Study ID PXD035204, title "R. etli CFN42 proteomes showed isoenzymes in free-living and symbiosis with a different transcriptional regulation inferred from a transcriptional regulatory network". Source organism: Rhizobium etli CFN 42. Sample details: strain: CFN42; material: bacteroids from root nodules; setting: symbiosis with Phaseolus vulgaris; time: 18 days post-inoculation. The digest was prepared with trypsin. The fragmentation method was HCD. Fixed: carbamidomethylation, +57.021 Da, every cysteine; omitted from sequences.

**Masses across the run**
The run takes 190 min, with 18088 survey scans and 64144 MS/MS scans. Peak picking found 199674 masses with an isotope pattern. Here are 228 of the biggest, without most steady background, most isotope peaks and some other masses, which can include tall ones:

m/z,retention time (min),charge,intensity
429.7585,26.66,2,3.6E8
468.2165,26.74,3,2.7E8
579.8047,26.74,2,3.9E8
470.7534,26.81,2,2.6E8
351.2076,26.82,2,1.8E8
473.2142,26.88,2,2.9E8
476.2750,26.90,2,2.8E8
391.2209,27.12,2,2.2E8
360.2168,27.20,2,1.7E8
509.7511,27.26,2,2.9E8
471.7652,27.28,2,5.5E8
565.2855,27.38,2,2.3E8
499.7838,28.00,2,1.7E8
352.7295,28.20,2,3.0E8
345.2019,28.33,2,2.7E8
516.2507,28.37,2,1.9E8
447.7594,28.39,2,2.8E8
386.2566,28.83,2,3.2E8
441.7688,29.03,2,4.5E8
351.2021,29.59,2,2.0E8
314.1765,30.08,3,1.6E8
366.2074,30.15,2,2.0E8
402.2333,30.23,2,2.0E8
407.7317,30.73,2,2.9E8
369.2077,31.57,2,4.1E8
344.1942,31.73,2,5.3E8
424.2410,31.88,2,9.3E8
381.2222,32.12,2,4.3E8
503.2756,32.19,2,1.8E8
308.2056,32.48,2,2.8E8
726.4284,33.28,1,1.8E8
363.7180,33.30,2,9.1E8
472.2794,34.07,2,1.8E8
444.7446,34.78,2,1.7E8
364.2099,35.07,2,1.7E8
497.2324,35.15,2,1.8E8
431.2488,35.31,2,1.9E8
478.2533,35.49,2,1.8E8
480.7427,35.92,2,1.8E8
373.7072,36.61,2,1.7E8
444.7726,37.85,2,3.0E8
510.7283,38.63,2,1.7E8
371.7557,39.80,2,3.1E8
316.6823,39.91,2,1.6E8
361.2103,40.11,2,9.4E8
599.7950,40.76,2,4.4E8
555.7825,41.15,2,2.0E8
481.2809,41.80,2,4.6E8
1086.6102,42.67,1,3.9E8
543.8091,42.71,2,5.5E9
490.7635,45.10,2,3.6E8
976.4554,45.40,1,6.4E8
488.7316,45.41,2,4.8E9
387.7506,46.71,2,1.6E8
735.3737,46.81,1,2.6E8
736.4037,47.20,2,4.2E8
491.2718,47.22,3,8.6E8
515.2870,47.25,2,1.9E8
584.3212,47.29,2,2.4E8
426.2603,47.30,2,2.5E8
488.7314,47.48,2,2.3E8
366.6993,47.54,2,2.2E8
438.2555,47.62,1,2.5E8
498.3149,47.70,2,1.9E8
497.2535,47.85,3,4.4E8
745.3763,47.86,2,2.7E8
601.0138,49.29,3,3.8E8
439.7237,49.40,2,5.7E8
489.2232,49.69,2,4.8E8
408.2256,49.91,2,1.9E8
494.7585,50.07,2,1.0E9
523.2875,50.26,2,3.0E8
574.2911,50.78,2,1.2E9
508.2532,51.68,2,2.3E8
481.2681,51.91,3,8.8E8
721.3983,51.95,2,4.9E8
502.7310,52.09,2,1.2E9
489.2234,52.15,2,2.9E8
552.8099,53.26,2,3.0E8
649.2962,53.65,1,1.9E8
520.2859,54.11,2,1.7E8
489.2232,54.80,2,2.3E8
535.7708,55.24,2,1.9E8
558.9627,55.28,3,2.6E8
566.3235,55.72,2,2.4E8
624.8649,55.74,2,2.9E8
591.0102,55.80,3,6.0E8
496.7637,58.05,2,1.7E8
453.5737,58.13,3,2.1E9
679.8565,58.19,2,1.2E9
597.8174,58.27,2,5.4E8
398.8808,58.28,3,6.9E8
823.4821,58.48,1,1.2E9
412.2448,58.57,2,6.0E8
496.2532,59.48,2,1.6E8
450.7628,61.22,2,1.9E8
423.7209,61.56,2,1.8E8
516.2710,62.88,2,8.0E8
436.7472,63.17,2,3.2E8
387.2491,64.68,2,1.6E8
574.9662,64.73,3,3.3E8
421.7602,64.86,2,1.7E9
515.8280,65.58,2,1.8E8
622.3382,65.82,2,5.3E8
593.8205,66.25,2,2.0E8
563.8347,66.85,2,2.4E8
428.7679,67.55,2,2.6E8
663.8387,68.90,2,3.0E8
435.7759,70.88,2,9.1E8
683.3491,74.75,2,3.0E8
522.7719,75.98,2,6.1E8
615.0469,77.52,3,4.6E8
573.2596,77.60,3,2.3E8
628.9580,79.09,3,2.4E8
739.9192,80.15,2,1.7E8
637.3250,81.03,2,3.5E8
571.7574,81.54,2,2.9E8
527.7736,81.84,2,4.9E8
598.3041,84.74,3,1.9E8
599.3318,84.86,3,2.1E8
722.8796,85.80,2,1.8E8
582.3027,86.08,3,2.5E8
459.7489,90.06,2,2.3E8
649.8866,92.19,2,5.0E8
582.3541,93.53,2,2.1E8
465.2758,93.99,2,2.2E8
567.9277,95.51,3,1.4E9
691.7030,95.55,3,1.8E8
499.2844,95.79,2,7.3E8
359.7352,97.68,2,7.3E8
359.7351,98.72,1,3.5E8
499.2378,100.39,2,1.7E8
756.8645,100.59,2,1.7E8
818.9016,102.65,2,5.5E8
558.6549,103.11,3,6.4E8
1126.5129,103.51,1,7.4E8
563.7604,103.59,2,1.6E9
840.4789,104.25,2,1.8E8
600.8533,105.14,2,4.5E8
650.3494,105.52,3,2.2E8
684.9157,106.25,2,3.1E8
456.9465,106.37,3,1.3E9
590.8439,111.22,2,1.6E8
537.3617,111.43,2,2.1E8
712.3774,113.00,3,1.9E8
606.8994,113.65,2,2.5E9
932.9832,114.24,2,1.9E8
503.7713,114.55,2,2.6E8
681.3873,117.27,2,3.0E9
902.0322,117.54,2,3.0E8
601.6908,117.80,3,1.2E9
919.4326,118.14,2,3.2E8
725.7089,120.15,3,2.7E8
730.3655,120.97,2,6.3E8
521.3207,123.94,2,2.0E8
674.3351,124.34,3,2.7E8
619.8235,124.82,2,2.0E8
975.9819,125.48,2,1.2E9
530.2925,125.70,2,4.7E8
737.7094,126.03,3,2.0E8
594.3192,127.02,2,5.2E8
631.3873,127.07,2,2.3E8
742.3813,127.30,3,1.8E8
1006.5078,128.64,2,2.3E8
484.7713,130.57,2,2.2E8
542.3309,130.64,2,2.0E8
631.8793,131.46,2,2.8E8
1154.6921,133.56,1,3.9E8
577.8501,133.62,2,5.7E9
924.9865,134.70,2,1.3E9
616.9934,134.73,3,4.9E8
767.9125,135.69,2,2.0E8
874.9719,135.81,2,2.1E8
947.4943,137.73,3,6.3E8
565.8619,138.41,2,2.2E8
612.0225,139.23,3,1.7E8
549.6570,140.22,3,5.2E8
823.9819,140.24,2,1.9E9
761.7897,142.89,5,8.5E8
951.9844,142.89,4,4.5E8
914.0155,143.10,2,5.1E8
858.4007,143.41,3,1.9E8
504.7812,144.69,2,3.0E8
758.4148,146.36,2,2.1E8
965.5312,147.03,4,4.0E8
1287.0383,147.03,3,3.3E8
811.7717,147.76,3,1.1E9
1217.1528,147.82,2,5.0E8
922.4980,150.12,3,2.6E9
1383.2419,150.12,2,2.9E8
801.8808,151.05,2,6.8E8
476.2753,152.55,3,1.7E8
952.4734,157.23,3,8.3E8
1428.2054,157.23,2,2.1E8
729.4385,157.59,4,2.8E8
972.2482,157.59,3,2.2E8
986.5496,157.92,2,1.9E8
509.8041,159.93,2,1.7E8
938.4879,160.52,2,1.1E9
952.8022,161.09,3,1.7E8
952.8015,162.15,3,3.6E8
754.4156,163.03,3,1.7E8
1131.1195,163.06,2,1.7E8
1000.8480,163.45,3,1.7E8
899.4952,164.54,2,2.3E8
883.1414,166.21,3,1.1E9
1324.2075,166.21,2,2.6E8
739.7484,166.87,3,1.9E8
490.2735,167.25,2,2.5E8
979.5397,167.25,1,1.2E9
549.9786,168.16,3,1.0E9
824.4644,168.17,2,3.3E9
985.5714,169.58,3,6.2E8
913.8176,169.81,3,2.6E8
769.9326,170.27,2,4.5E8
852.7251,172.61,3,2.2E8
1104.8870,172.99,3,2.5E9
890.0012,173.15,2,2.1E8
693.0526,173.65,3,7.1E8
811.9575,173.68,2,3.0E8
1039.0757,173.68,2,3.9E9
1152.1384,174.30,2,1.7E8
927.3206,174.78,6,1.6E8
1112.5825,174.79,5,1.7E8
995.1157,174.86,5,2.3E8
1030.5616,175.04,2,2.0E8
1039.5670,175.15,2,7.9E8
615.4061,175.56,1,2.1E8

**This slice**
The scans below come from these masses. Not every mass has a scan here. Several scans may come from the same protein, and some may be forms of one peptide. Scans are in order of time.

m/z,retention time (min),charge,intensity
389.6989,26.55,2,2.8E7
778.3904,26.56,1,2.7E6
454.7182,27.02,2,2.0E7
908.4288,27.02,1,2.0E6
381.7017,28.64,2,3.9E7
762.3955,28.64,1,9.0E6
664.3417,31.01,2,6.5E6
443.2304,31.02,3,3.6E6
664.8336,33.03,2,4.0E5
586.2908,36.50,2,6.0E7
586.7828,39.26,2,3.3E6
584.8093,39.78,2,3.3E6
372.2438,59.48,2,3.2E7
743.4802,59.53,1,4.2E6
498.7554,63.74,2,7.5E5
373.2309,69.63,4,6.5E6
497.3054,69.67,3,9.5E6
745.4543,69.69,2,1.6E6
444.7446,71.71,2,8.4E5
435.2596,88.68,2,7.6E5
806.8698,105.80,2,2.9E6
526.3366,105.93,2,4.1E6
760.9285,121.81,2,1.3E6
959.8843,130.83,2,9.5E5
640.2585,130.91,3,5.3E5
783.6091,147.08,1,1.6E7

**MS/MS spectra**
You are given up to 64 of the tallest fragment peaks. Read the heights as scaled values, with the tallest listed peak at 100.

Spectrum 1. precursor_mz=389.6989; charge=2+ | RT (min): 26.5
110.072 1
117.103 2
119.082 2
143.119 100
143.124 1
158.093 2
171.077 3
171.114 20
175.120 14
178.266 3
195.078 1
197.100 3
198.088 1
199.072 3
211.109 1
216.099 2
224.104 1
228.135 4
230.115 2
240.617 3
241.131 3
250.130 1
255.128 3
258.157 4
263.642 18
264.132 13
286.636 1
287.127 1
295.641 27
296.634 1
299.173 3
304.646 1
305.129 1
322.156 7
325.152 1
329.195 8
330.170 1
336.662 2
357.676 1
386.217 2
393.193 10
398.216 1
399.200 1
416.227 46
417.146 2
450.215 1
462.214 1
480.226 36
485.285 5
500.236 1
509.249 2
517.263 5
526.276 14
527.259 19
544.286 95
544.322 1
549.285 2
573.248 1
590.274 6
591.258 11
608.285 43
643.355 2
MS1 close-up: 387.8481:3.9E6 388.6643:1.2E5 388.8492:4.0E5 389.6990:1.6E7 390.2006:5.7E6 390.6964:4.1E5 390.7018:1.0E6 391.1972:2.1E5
Putative IDs: {"AVQSAM[Oxidation]R": 0.99}
Peak labels: a2 (143.119), y5-CH4SO (544.286), y4-CH4SO (416.227), y5 (608.285), y4 (480.226), y5-H2O(2+) (295.641), b2 (171.114), y1 (175.120), y5-NH3 (591.258), y3 (393.193), y3-CH4SO (329.195), y2 (322.156), y5-H2O (590.274), y2-CH4SO (258.157), internal VQ (228.135), y4(2+) (240.617), b3 (299.173), y6-CH4SO (643.355), y1-NH3 (158.093), internal QS (216.099), internal QS-H2O (198.088), y4-H2O (462.214), y2-NH3 (305.129), y5(2+) (304.646)

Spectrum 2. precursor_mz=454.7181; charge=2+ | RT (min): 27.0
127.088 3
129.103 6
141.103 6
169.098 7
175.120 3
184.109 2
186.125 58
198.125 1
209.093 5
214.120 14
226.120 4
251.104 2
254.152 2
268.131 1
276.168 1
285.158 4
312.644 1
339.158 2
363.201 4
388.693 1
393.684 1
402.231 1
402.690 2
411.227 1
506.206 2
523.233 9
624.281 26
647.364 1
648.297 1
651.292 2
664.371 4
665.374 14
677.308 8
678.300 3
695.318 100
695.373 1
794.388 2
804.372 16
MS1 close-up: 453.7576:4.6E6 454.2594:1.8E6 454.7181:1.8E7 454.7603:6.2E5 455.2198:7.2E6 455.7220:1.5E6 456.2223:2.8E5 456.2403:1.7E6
Putative IDs: {"NVATCSTR": 0.99}
Peak labels: y6 (695.318), a2 (186.125), y5 (624.281), b2 (214.120), y4 (523.233), y6-H2O (677.308), y3 (363.201), b3 (285.158), y1 (175.120), y7 (794.388), y6-H2O(2+) (339.158), y4-NH3 (506.206), b3-NH3 (268.131), y7-H2O(2+) (388.693), y5(2+) (312.644), y2 (276.168)

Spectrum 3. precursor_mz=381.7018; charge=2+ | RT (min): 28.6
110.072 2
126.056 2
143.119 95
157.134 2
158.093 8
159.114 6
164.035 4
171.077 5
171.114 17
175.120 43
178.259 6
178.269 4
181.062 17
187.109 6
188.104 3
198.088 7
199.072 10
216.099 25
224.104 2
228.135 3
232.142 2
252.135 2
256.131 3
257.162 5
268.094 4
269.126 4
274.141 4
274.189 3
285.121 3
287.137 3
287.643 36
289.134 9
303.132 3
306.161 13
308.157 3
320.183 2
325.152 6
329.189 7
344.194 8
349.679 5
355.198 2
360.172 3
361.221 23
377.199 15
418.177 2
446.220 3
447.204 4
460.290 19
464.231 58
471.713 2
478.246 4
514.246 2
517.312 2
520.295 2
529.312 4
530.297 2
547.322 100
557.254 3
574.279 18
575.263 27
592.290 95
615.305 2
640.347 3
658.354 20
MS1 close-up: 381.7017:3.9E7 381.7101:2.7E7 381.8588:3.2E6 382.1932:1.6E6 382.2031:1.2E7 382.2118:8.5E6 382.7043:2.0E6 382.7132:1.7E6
Against scan 1, this peptide measures about 15.99 Da lighter. Recurring here: that scan's b2 and y1. Shifted by that mass: scan 1's y2 to 306.161, y3 to 377.199, y4 to 464.231, y5 to 592.290.
Putative IDs: {"AVQSAMR": 0.99}
Peak labels: a2 (143.119), y5 (592.290), y4 (464.231), y1 (175.120), y5-H2O(2+) (287.643), y5-NH3 (575.263), y5-H2O (574.279), b2 (171.114), y3 (377.199), y2 (306.161), y2-NH3 (289.134), y1-NH3 (158.093), internal QSA-H2O (269.126), y4-NH3 (447.204), y3-NH3 (360.172), internal QSA (287.137), y4-H2O (446.220), internal VQ (228.135), y4-NH3(2+) (224.104), internal QSAM (418.177)
Probably co-isolated: SQSVSVR/2 at m/z 381.71, with b2 (216.099), y2 (274.189), b3 (303.132), y3 (361.221), y4 (460.290), y5 (547.322)

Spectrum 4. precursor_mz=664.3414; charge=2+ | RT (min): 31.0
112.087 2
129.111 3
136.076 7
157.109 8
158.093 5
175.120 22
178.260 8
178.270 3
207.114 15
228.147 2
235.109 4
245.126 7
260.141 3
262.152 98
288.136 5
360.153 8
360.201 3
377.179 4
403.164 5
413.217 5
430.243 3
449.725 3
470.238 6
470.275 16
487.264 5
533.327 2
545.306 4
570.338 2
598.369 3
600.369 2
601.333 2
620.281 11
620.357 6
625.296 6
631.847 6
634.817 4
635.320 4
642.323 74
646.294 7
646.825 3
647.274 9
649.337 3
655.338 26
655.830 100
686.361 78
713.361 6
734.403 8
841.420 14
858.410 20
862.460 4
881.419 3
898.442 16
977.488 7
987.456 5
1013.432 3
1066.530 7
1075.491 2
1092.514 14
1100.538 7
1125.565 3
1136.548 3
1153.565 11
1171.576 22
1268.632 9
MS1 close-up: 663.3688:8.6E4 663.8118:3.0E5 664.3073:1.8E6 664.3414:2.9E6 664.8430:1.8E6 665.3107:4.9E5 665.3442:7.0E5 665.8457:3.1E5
Putative IDs: {"RALEGDAQGPASR": 0.99}
Peak labels: parent-NH3(2+) (655.830), y2 (262.152), y7 (686.361), b6 (642.323), parent-H2O(2+) (655.338), y12 (1171.576), y1 (175.120), y9 (858.410), b9 (898.442), b4 (470.275), b8 (841.420), b12 (1153.565), y1-H2O (157.109), y11 (1100.538), b11 (1066.530), y2-NH3 (245.126), b10-H2O (977.488), b6-NH3 (625.296), y5-NH3 (470.238), b7 (713.361), y10 (987.456), y1-NH3 (158.093), y4-NH3 (413.217), y5 (487.264), b9(2+) (449.725), a12 (1125.565), y4 (430.243), b9-NH3 (881.419), b12-NH3 (1136.548), b2 (228.147), imm R-NH3 (112.087)

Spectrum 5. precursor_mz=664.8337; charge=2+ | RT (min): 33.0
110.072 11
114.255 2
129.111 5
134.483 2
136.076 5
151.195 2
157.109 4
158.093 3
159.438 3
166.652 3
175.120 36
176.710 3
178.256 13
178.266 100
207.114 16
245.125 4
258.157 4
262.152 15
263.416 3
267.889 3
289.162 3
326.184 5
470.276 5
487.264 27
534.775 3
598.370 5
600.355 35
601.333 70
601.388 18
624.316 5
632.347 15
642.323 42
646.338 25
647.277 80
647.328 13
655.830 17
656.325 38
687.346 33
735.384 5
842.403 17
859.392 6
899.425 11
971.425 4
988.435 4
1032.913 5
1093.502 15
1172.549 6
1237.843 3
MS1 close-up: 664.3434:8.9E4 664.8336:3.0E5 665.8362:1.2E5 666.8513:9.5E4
Relative to scan 4, the neutral mass is about 0.98 Da heavier. Recurring here: that scan's b4, b6, y1, y2 and y5. Shifted by that mass: that scan's b8 to 842.403, b9 to 899.425, y7 to 687.346, y9 to 859.392, y10 to 988.435.
Putative IDs: {"RALEGDAQ[Deamidated]GPASR": 0.98}
Peak labels: b6 (642.323), parent-NH3(2+) (656.325), y1 (175.120), y7 (687.346), y5 (487.264), parent-H2O(2+) (655.830), b8 (842.403), y2 (262.152), b9 (899.425), y12 (1172.549), y9 (859.392), b6-H2O (624.316), b4 (470.276), y2-NH3 (245.125), y10 (988.435), y1-H2O (157.109), y1-NH3 (158.093)

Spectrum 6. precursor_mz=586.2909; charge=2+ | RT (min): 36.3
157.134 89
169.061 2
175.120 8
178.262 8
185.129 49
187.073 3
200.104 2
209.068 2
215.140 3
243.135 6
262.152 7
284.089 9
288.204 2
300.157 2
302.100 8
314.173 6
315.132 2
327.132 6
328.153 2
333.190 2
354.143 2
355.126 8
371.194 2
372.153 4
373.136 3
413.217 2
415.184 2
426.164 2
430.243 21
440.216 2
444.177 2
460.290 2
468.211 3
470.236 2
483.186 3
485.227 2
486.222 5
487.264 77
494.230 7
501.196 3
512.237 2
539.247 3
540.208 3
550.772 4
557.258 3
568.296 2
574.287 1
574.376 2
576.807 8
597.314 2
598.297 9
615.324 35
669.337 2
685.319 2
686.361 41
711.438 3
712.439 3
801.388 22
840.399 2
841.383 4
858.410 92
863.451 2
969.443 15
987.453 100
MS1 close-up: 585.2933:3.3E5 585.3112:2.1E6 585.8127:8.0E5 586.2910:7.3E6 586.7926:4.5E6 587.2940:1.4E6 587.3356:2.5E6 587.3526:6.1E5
Against scan 4, this peptide measures about 156.10 Da lighter. Recurring here: that scan's y1, y2, y4, y5, y7, y9 and y10. Shifted by that mass: scan 4's b4 to 314.173 (b3 here), b6 to 486.222 (b5 here), b7 to 557.258 (b6 here), b8 to 685.319 (b7 here).
Putative IDs: {"ALEGDAQGPASR": 0.99}
Peak labels: y10 (987.453), y9 (858.410), a2 (157.134), y5 (487.264), b2 (185.129), y7 (686.361), y6 (615.324), y8 (801.388), y4 (430.243), y10-H2O (969.443), internal EGD-H2O (284.089), y6-NH3 (598.297), y1 (175.120), internal EGD (302.100), y2 (262.152), y10(2+) (494.230), b3 (314.173), internal LE (243.135), b5 (486.222), y11(2+) (550.772), internal GDAQ (372.153), y9-NH3 (841.383), b5-H2O (468.211), internal LE-CO (215.140), internal EGDA (373.136), b6 (557.258), internal EG (187.073), b6-H2O (539.247), y5-NH3 (470.236), internal LEGD (415.184), y7-NH3 (669.337), y6-H2O (597.314), internal LEG (300.157), internal AQ (200.104), y9-H2O (840.399), y10-H2O(2+) (485.227), internal DAQ (315.132), y4-NH3 (413.217), b4 (371.194), y3 (333.190), b7 (685.319), internal EG-H2O (169.061)

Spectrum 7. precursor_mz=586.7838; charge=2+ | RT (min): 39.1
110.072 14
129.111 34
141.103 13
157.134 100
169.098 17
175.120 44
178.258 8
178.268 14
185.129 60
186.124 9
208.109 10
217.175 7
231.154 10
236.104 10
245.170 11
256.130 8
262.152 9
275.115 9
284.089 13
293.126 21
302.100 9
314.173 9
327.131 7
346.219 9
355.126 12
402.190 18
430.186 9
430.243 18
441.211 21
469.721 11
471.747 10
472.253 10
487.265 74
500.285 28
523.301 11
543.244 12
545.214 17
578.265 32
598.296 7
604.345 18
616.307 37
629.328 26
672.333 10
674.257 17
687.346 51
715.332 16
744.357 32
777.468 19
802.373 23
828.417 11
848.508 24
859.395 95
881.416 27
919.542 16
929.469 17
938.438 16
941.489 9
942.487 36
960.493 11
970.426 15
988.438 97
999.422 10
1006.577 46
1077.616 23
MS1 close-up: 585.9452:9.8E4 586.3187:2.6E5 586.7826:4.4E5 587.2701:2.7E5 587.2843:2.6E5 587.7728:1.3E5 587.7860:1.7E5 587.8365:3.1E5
Against scan 6, this peptide measures about 0.99 Da heavier. The peaks in common include scan 6's b2, b3, y1, y2, y4 and y5. Moved by the same mass: that scan's y6 to 616.307, y7 to 687.346, y8 to 802.373, y9 to 859.395, y10 to 988.438.
Putative IDs: {"ALEGDAQ[Deamidated]GPASR": 0.99}
Peak labels: a2 (157.134), y10 (988.438), y9 (859.395), y5 (487.265), b2 (185.129), y7 (687.346), y1 (175.120), y6 (616.307), parent-NH3(2+) (578.265), y8 (802.373), y4 (430.243), internal PA (169.098), y10-H2O (970.426), internal PA-CO (141.103), internal EGD-H2O (284.089), internal EGD (302.100), y2 (262.152), b3 (314.173), internal PAS (256.130), y6-H2O (598.296)

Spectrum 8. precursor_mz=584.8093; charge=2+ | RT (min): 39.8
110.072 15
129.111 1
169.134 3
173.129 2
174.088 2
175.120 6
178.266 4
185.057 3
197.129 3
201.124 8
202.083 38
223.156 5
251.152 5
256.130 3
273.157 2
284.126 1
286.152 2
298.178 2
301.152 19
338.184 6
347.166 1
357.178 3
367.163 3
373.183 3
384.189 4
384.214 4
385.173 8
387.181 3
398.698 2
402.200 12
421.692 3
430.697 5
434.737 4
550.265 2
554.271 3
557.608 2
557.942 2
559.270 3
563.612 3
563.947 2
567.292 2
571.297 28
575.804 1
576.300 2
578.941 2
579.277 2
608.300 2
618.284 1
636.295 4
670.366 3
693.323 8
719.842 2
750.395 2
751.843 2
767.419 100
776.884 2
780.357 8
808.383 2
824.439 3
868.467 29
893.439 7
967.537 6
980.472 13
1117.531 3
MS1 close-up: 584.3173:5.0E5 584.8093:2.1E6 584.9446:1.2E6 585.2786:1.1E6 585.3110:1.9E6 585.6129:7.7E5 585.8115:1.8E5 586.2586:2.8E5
Putative IDs: {"SNVTPVPNNAR": 0.99}
Peak labels: y7 (767.419), b2 (202.083), y8 (868.467), y5 (571.297), b3 (301.152), b4 (402.200), b4-NH3 (385.173), internal VT (201.124), y9 (967.537), y1 (175.120), y8(2+) (434.737), b4-H2O (384.189), y7(2+) (384.214), internal PV-CO (169.134), b2-NH3 (185.057), y6 (670.366), y5-NH3 (554.271), internal PV (197.129), a3 (273.157), y7-NH3 (750.395), y5(2+) (286.152), internal VT-CO (173.129), internal VTP (298.178), parent-NH3(2+) (576.300), a2 (174.088), parent-H2O(2+) (575.804), b3-NH3 (284.126)
Probably co-isolated: HLM[Oxidation]THHSLSPEEYR/3 at m/z 584.94, with b2 (251.152), y2 (338.184), b5 (636.295), y5 (693.323), y6 (780.357), y7 (893.439), y8 (980.472), y9 (1117.531)

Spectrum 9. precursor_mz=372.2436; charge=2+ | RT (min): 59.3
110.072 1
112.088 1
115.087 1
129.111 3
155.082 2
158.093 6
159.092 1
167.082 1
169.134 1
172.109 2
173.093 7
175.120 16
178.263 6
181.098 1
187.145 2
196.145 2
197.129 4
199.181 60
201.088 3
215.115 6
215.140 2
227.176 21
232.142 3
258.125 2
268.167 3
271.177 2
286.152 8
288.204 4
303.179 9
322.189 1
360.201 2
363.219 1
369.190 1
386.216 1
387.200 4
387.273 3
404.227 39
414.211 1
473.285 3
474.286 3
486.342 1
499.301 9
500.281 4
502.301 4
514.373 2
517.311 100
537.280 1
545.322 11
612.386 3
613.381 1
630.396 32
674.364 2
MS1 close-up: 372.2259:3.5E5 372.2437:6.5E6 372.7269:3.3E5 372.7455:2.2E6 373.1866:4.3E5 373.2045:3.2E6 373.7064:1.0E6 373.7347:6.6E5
Putative IDs: {"ILLTAGR": 0.99}
Peak labels: y5 (517.311), a2 (199.181), y4 (404.227), y6 (630.396), b2 (227.176), y1 (175.120), y5-H2O (499.301), y3 (303.179), y3-NH3 (286.152), internal TA (173.093), y2-NH3 (215.115), y1-NH3 (158.093), internal LT-H2O (197.129), y4-NH3 (387.200), y5-NH3 (500.281), y2 (232.142), y6-H2O (612.386), internal TA-H2O (155.082), internal LT (215.140), internal LT-CO (187.145), imm R-NH3 (112.088), y4-H2O (386.216)

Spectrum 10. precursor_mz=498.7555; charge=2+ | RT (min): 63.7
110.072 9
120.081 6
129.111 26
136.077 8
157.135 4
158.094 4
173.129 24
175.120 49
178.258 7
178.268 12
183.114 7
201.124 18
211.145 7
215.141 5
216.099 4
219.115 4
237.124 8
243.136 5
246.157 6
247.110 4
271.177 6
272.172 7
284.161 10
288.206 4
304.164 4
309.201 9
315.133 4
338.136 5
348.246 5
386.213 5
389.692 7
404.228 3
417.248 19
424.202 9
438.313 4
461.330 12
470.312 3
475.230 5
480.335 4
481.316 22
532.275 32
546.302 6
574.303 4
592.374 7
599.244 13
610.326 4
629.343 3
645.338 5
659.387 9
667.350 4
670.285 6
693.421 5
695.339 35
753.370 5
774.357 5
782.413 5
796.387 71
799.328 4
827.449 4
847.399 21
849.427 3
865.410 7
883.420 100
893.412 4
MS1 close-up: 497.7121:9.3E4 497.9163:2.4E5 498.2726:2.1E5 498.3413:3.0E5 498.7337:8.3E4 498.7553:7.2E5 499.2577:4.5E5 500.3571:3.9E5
Putative IDs: {"ISTYDIER": 0.99}
Peak labels: y7 (883.420), y6 (796.387), y1 (175.120), y5 (695.339), y4 (532.275), a2 (173.129), y3 (417.248), b2 (201.124), b3-H2O (284.161), imm Y (136.077), y7-H2O (865.410), b2-H2O (183.114), y6-H2O(2+) (389.692), internal IE-CO (215.141), internal IE (243.136), y1-NH3 (158.094), y2 (304.164)

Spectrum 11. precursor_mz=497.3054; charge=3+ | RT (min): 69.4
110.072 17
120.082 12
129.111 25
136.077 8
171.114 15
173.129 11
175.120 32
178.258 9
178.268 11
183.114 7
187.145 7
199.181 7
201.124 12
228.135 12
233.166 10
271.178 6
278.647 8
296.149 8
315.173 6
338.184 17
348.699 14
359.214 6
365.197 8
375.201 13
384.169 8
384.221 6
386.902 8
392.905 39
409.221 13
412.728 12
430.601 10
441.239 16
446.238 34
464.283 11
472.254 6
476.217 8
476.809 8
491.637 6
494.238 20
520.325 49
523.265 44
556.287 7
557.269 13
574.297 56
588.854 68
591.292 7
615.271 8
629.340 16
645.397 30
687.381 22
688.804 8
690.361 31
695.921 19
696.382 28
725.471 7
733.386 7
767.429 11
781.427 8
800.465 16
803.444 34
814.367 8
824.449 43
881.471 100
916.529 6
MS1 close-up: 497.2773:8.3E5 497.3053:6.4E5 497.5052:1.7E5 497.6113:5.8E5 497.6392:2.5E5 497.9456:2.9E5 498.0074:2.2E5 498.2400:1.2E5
Putative IDs: {"VTIHSARPGLIIGR": 0.99}
Peak labels: y11(2+) (588.854), y10(2+) (520.325), y11(3+) (392.905), y1 (175.120), y12(2+) (645.397), y13(2+) (695.921), internal IHS (338.184), imm H (110.072), internal IHSA (409.221), b2 (201.124), y13(3+) (464.283), a2 (173.129), y12(3+) (430.601), y9(2+) (476.809), y7 (725.471), b2-H2O (183.114)

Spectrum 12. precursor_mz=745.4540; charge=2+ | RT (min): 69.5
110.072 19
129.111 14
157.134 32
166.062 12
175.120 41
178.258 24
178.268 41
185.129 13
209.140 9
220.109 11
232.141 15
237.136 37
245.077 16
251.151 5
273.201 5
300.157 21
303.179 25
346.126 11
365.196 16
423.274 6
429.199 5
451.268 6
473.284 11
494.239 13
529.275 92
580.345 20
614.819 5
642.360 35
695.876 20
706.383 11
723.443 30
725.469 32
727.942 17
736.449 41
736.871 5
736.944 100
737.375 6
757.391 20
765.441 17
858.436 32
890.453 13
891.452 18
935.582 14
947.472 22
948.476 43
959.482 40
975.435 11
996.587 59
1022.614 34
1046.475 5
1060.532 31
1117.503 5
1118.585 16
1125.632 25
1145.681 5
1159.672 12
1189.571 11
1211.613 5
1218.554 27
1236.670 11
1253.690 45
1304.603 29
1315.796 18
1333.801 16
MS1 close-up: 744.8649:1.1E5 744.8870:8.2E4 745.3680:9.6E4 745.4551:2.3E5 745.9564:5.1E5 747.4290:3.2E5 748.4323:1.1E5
Putative IDs: {"VTIHSARPGLIIGR": 0.90}
Peak labels: parent-NH3(2+) (736.944), y1 (175.120), parent-H2O(2+) (736.449), y10-NH3 (1022.614), y7 (725.469), y11-NH3(2+) (580.345), imm H (110.072), b13 (1315.796), b7 (765.441), y2 (232.141), y9-NH3 (935.582), y11-NH3 (1159.672), b4 (451.268), a4 (423.274), b11 (1145.681)

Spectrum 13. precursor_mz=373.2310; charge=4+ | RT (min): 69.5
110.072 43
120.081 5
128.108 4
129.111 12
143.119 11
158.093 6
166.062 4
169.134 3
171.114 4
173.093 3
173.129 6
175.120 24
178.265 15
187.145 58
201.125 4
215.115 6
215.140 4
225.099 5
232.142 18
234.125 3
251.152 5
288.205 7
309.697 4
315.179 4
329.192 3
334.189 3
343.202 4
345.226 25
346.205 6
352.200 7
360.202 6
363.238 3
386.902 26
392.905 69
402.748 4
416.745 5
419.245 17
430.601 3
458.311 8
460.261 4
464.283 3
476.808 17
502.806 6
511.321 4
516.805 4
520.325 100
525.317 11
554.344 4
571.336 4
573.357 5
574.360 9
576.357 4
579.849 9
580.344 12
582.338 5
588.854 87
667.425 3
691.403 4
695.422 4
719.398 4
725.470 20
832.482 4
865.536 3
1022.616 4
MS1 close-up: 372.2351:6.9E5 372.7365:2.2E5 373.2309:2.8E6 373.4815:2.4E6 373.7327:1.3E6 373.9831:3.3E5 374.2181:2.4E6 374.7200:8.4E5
The same neutral mass as scan 11, in a different charge state and at about the same time. Shared peaks include that scan's y1, y7, y9(2+), y10(2+), y11(2+), y11(3+), y12(3+) and y13(3+).
Putative IDs: {"VTIHSARPGLIIGR": 0.99}
Peak labels: y10(2+) (520.325), y11(2+) (588.854), y11(3+) (392.905), internal TI-CO (187.145), imm H (110.072), y3 (345.226), y1 (175.120), y7 (725.470), y2 (232.142), y9(2+) (476.808), y11-NH3(2+) (580.344), internal GL-CO (143.119), y11-H2O(2+) (579.849), y4 (458.311), internal TIH (352.200), a2 (173.129), y2-NH3 (215.115), y1-NH3 (158.093), internal IH (251.152), internal HS (225.099), internal TI (215.140), b2 (201.125), internal SAR (315.179), y10-NH3 (1022.616), b10(2+) (516.805), b9(2+) (460.261), y10-H2O(2+) (511.321), internal GL (171.114), y7(2+) (363.238), y13(3+) (464.283), y12(3+) (430.601), internal TIH-H2O (334.189)

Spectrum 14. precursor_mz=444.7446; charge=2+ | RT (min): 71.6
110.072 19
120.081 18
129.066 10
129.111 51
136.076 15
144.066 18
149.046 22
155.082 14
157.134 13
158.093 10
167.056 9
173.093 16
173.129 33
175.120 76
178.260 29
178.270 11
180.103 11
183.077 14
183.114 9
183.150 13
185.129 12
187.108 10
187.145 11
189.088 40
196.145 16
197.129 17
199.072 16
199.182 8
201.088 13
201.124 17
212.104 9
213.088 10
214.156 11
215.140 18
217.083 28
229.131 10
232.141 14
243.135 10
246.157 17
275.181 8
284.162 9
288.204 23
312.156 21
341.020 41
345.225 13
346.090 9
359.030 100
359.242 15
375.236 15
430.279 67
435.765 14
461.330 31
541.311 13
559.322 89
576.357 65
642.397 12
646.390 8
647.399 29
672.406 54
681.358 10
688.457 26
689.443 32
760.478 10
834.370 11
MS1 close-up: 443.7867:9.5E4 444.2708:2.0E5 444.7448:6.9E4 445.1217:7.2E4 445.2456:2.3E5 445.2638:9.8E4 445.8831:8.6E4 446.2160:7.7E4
Putative IDs: {"DTLEAIAR": 0.95}
Peak labels: y5 (559.322), y1 (175.120), y4 (430.279), y6 (672.406), a2 (189.088), b2 (217.083), b3-H2O (312.156), y2 (246.157), b2-H2O (199.072), y3 (359.242), y5-H2O (541.311), y1-NH3 (158.093), y2-NH3 (229.131)

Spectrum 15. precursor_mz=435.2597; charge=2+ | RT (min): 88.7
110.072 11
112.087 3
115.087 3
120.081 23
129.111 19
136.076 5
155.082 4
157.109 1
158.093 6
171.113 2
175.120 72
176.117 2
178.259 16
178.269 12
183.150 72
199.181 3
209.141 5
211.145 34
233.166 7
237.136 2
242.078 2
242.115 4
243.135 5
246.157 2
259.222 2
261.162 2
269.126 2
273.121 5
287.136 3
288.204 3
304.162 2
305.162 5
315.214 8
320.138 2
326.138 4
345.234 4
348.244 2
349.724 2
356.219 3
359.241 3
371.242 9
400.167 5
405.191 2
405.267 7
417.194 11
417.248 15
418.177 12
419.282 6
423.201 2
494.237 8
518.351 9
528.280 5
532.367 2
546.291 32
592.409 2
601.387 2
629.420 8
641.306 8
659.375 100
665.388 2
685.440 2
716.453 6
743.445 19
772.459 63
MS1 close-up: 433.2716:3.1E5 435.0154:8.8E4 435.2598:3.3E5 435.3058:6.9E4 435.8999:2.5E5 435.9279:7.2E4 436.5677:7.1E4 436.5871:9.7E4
Putative IDs: {"PLIELER": 0.99}
Peak labels: y5 (659.375), y1 (175.120), a2 (183.150), y6 (772.459), b2 (211.145), y4 (546.291), y3 (417.248), y1-NH3 (158.093), y4-H2O (528.280), internal IE (243.135), internal LIE (356.219), imm R-NH3 (112.087), y2-NH3 (287.136), y2 (304.162), y1-H2O (157.109)

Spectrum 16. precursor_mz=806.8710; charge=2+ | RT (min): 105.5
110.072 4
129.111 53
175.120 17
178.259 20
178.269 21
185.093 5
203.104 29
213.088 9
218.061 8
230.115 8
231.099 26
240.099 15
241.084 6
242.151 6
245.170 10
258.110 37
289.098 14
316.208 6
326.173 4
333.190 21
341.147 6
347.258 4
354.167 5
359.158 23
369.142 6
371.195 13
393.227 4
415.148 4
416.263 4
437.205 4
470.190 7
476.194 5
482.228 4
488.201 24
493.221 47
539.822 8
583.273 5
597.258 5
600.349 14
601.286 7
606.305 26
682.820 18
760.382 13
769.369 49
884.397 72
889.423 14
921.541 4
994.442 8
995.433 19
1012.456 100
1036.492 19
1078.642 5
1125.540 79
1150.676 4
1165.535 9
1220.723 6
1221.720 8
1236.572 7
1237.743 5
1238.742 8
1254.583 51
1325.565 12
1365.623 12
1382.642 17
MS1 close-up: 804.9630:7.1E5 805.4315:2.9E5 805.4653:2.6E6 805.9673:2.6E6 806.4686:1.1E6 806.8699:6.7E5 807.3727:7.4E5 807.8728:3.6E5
Putative IDs: {"TEQELQDYICGTR": 0.99}
Peak labels: y8 (1012.456), y9 (1125.540), y7 (884.397), y10 (1254.583), y6 (769.369), y4 (493.221), internal EQ (258.110), a2 (203.104), b2 (231.099), y5 (606.305), b4 (488.201), b3 (359.158), y3 (333.190), y8-NH3 (995.433), y11-H2O(2+) (682.820), y11 (1382.642), y1 (175.120), internal EQ-H2O (240.099), internal QEL (371.195), y11-NH3 (1365.623), b2-H2O (213.088), internal CG (218.061), y8-H2O (994.442), internal EQ-CO (230.115), y10-H2O (1236.572), b4-H2O (470.190), b5 (601.286), b3-H2O (341.147), internal LQ (242.151), y4-NH3 (476.194), b5-H2O (583.273)

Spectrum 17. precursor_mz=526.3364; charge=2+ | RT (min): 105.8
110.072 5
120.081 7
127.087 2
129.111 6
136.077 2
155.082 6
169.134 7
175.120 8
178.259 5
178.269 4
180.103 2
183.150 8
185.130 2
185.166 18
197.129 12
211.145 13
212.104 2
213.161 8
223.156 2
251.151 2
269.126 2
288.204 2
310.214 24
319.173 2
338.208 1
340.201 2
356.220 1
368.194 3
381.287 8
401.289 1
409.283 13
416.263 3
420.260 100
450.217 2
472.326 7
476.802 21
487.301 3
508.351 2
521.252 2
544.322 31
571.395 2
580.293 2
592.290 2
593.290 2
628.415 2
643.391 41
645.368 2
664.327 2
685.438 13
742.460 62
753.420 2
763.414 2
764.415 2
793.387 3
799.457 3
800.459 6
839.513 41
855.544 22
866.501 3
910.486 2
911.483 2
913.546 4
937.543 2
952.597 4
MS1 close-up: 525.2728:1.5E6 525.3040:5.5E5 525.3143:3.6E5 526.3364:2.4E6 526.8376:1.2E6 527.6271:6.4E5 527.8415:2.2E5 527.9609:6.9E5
Putative IDs: {"VPLVVGAGALR": 0.99}
Peak labels: y8 (742.460), y7 (643.391), y6 (544.322), b3 (310.214), y9 (855.544), y10(2+) (476.802), internal LV-CO (185.166), internal PL (211.145), b4 (409.283), b2 (197.129), internal PL-CO (183.150), internal LV (213.161), a4 (381.287), y1 (175.120), a2 (169.134), y10 (952.597), y5 (487.301), y4 (416.263), b5 (508.351), internal AL (185.130), y2 (288.204)

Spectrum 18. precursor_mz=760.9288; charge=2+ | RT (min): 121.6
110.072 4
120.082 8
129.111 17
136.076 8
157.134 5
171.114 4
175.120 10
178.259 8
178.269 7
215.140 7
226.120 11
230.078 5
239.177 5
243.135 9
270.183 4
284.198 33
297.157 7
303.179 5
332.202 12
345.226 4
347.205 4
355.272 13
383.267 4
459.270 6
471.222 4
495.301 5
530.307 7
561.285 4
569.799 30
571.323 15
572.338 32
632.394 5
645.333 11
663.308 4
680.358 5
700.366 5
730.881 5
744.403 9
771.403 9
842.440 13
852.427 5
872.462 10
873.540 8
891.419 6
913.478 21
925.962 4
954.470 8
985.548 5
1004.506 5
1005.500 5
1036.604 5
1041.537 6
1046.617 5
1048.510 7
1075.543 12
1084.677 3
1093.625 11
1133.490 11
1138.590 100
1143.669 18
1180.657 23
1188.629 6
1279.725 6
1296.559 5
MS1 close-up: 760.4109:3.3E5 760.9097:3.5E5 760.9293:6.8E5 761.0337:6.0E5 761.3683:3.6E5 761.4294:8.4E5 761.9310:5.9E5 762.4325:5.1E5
Putative IDs: {"IGLVPQAAAEPELGR": 0.99}
Peak labels: y11 (1138.590), b3 (284.198), y11(2+) (569.799), y9 (913.478), y5 (571.323), a4 (355.272), y8 (842.440), y1 (175.120), y7 (771.403), internal PQA (297.157), y10 (1041.537), y6 (700.366), y11-NH3(2+) (561.285), internal GLV (270.183), y3 (345.226), b2 (171.114), b4 (383.267)

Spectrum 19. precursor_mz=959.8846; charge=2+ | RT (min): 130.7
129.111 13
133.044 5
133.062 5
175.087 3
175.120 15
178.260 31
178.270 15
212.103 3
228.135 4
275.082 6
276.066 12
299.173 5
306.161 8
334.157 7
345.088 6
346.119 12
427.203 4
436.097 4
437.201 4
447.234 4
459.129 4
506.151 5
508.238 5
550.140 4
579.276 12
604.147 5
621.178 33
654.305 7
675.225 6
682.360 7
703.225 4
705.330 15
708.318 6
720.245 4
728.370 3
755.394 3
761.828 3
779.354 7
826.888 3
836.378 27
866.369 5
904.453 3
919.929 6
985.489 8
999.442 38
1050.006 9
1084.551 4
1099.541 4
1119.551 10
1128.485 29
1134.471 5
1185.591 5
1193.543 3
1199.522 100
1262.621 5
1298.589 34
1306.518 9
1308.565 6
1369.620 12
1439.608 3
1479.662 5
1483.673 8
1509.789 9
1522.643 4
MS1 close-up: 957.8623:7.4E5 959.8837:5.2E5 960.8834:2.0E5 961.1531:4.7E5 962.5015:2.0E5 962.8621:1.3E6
Putative IDs: {"DCCNAVAEYGAEAAMMR": 0.99}
Peak labels: y11 (1199.522), y9 (999.442), y12 (1298.589), b5 (621.178), y10 (1128.485), y8 (836.378), y1 (175.120), internal CNA (346.119), b2 (276.066), y5 (579.276), y13 (1369.620), y14 (1483.673), y2 (306.161), y7 (779.354), internal CN (275.082), y6 (708.318), b5-NH3 (604.147), y4 (508.238), internal CCNA (506.151), imm C(cam) (133.044), b4 (550.140), y3 (437.201), b6 (720.245), b3 (436.097), b6-NH3 (703.225)

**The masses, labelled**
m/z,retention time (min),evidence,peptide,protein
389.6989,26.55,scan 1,AVQSAM[Oxidation]R,rpsC
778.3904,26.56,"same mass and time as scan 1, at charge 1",AVQSAM[Oxidation]R,rpsC
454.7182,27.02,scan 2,NVATCSTR,Hypothetical conserved protein (Q2K3T8)
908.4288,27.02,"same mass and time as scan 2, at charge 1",NVATCSTR,Hypothetical conserved protein (Q2K3T8)
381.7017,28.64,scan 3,AVQSAMR,rpsC
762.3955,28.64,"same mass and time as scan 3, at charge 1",AVQSAMR,rpsC
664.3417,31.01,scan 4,RALEGDAQGPASR,rpsC
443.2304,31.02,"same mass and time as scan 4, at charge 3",RALEGDAQGPASR,rpsC
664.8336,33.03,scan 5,RALEGDAQ[Deamidated]GPASR,rpsC
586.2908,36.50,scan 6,ALEGDAQGPASR,rpsC
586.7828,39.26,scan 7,ALEGDAQ[Deamidated]GPASR,rpsC
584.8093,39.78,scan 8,SNVTPVPNNAR,Hypothetical conserved protein (Q8KKR6)
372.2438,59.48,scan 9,ILLTAGR,Hypothetical conserved protein (Q8KKR6)
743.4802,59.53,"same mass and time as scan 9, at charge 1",ILLTAGR,Hypothetical conserved protein (Q8KKR6)
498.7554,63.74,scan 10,ISTYDIER,"Probable iron ABC transporter, substrate-binding protein (Q2K496)"
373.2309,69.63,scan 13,VTIHSARPGLIIGR,rpsC
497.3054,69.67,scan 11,VTIHSARPGLIIGR,rpsC
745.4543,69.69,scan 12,VTIHSARPGLIIGR,rpsC
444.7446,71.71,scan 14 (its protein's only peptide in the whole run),DTLEAIAR,"Probable transcriptional regulator protein, TetR family (Q2KAY4) (rests on one peptide)"
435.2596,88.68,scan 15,PLIELER,dapAch3
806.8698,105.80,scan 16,TEQELQDYICGTR,Hypothetical conserved protein (Q2K3T8)
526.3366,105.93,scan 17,VPLVVGAGALR,dapAch3
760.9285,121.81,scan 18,IGLVPQAAAEPELGR,"Probable iron ABC transporter, substrate-binding protein (Q2K496)"
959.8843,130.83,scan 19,DCCNAVAEYGAEAAMMR,Hypothetical conserved protein (Q2K3T8)
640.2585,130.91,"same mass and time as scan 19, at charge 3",DCCNAVAEYGAEAAMMR,Hypothetical conserved protein (Q2K3T8)
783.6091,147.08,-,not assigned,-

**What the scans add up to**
- Scans 1, 3, 4, 5, 6, 7, 11, 12 and 13: 4 peptides of Small ribosomal subunit protein uS3 (rpsC, Q2K9L0). These scans cover residues 66-79, 137-143 and 218-230 of its 244 residues.
- Scans 2, 16 and 19: 3 peptides of Hypothetical conserved protein (RHE_CH03743, Q2K3T8). These scans cover residues 55-71, 79-86 and 132-144 of its 146 residues.
- Scans 8 and 9: 2 peptides of Hypothetical conserved protein (RHE_PD00335, Q8KKR6). These scans cover residues 2-12 and 109-115 of its 161 residues.
- Scans 10 and 18: 2 peptides of Probable iron ABC transporter, substrate-binding protein (RHE_CH03585, Q2K496). These scans cover residues 192-199 and 283-297 of its 374 residues.
- Scans 15 and 17: 2 peptides of Dihydrodipicolinate synthase protein (dapAch3, Q2K6H5). These scans cover residues 76-86 and 294-300 of its 304 residues.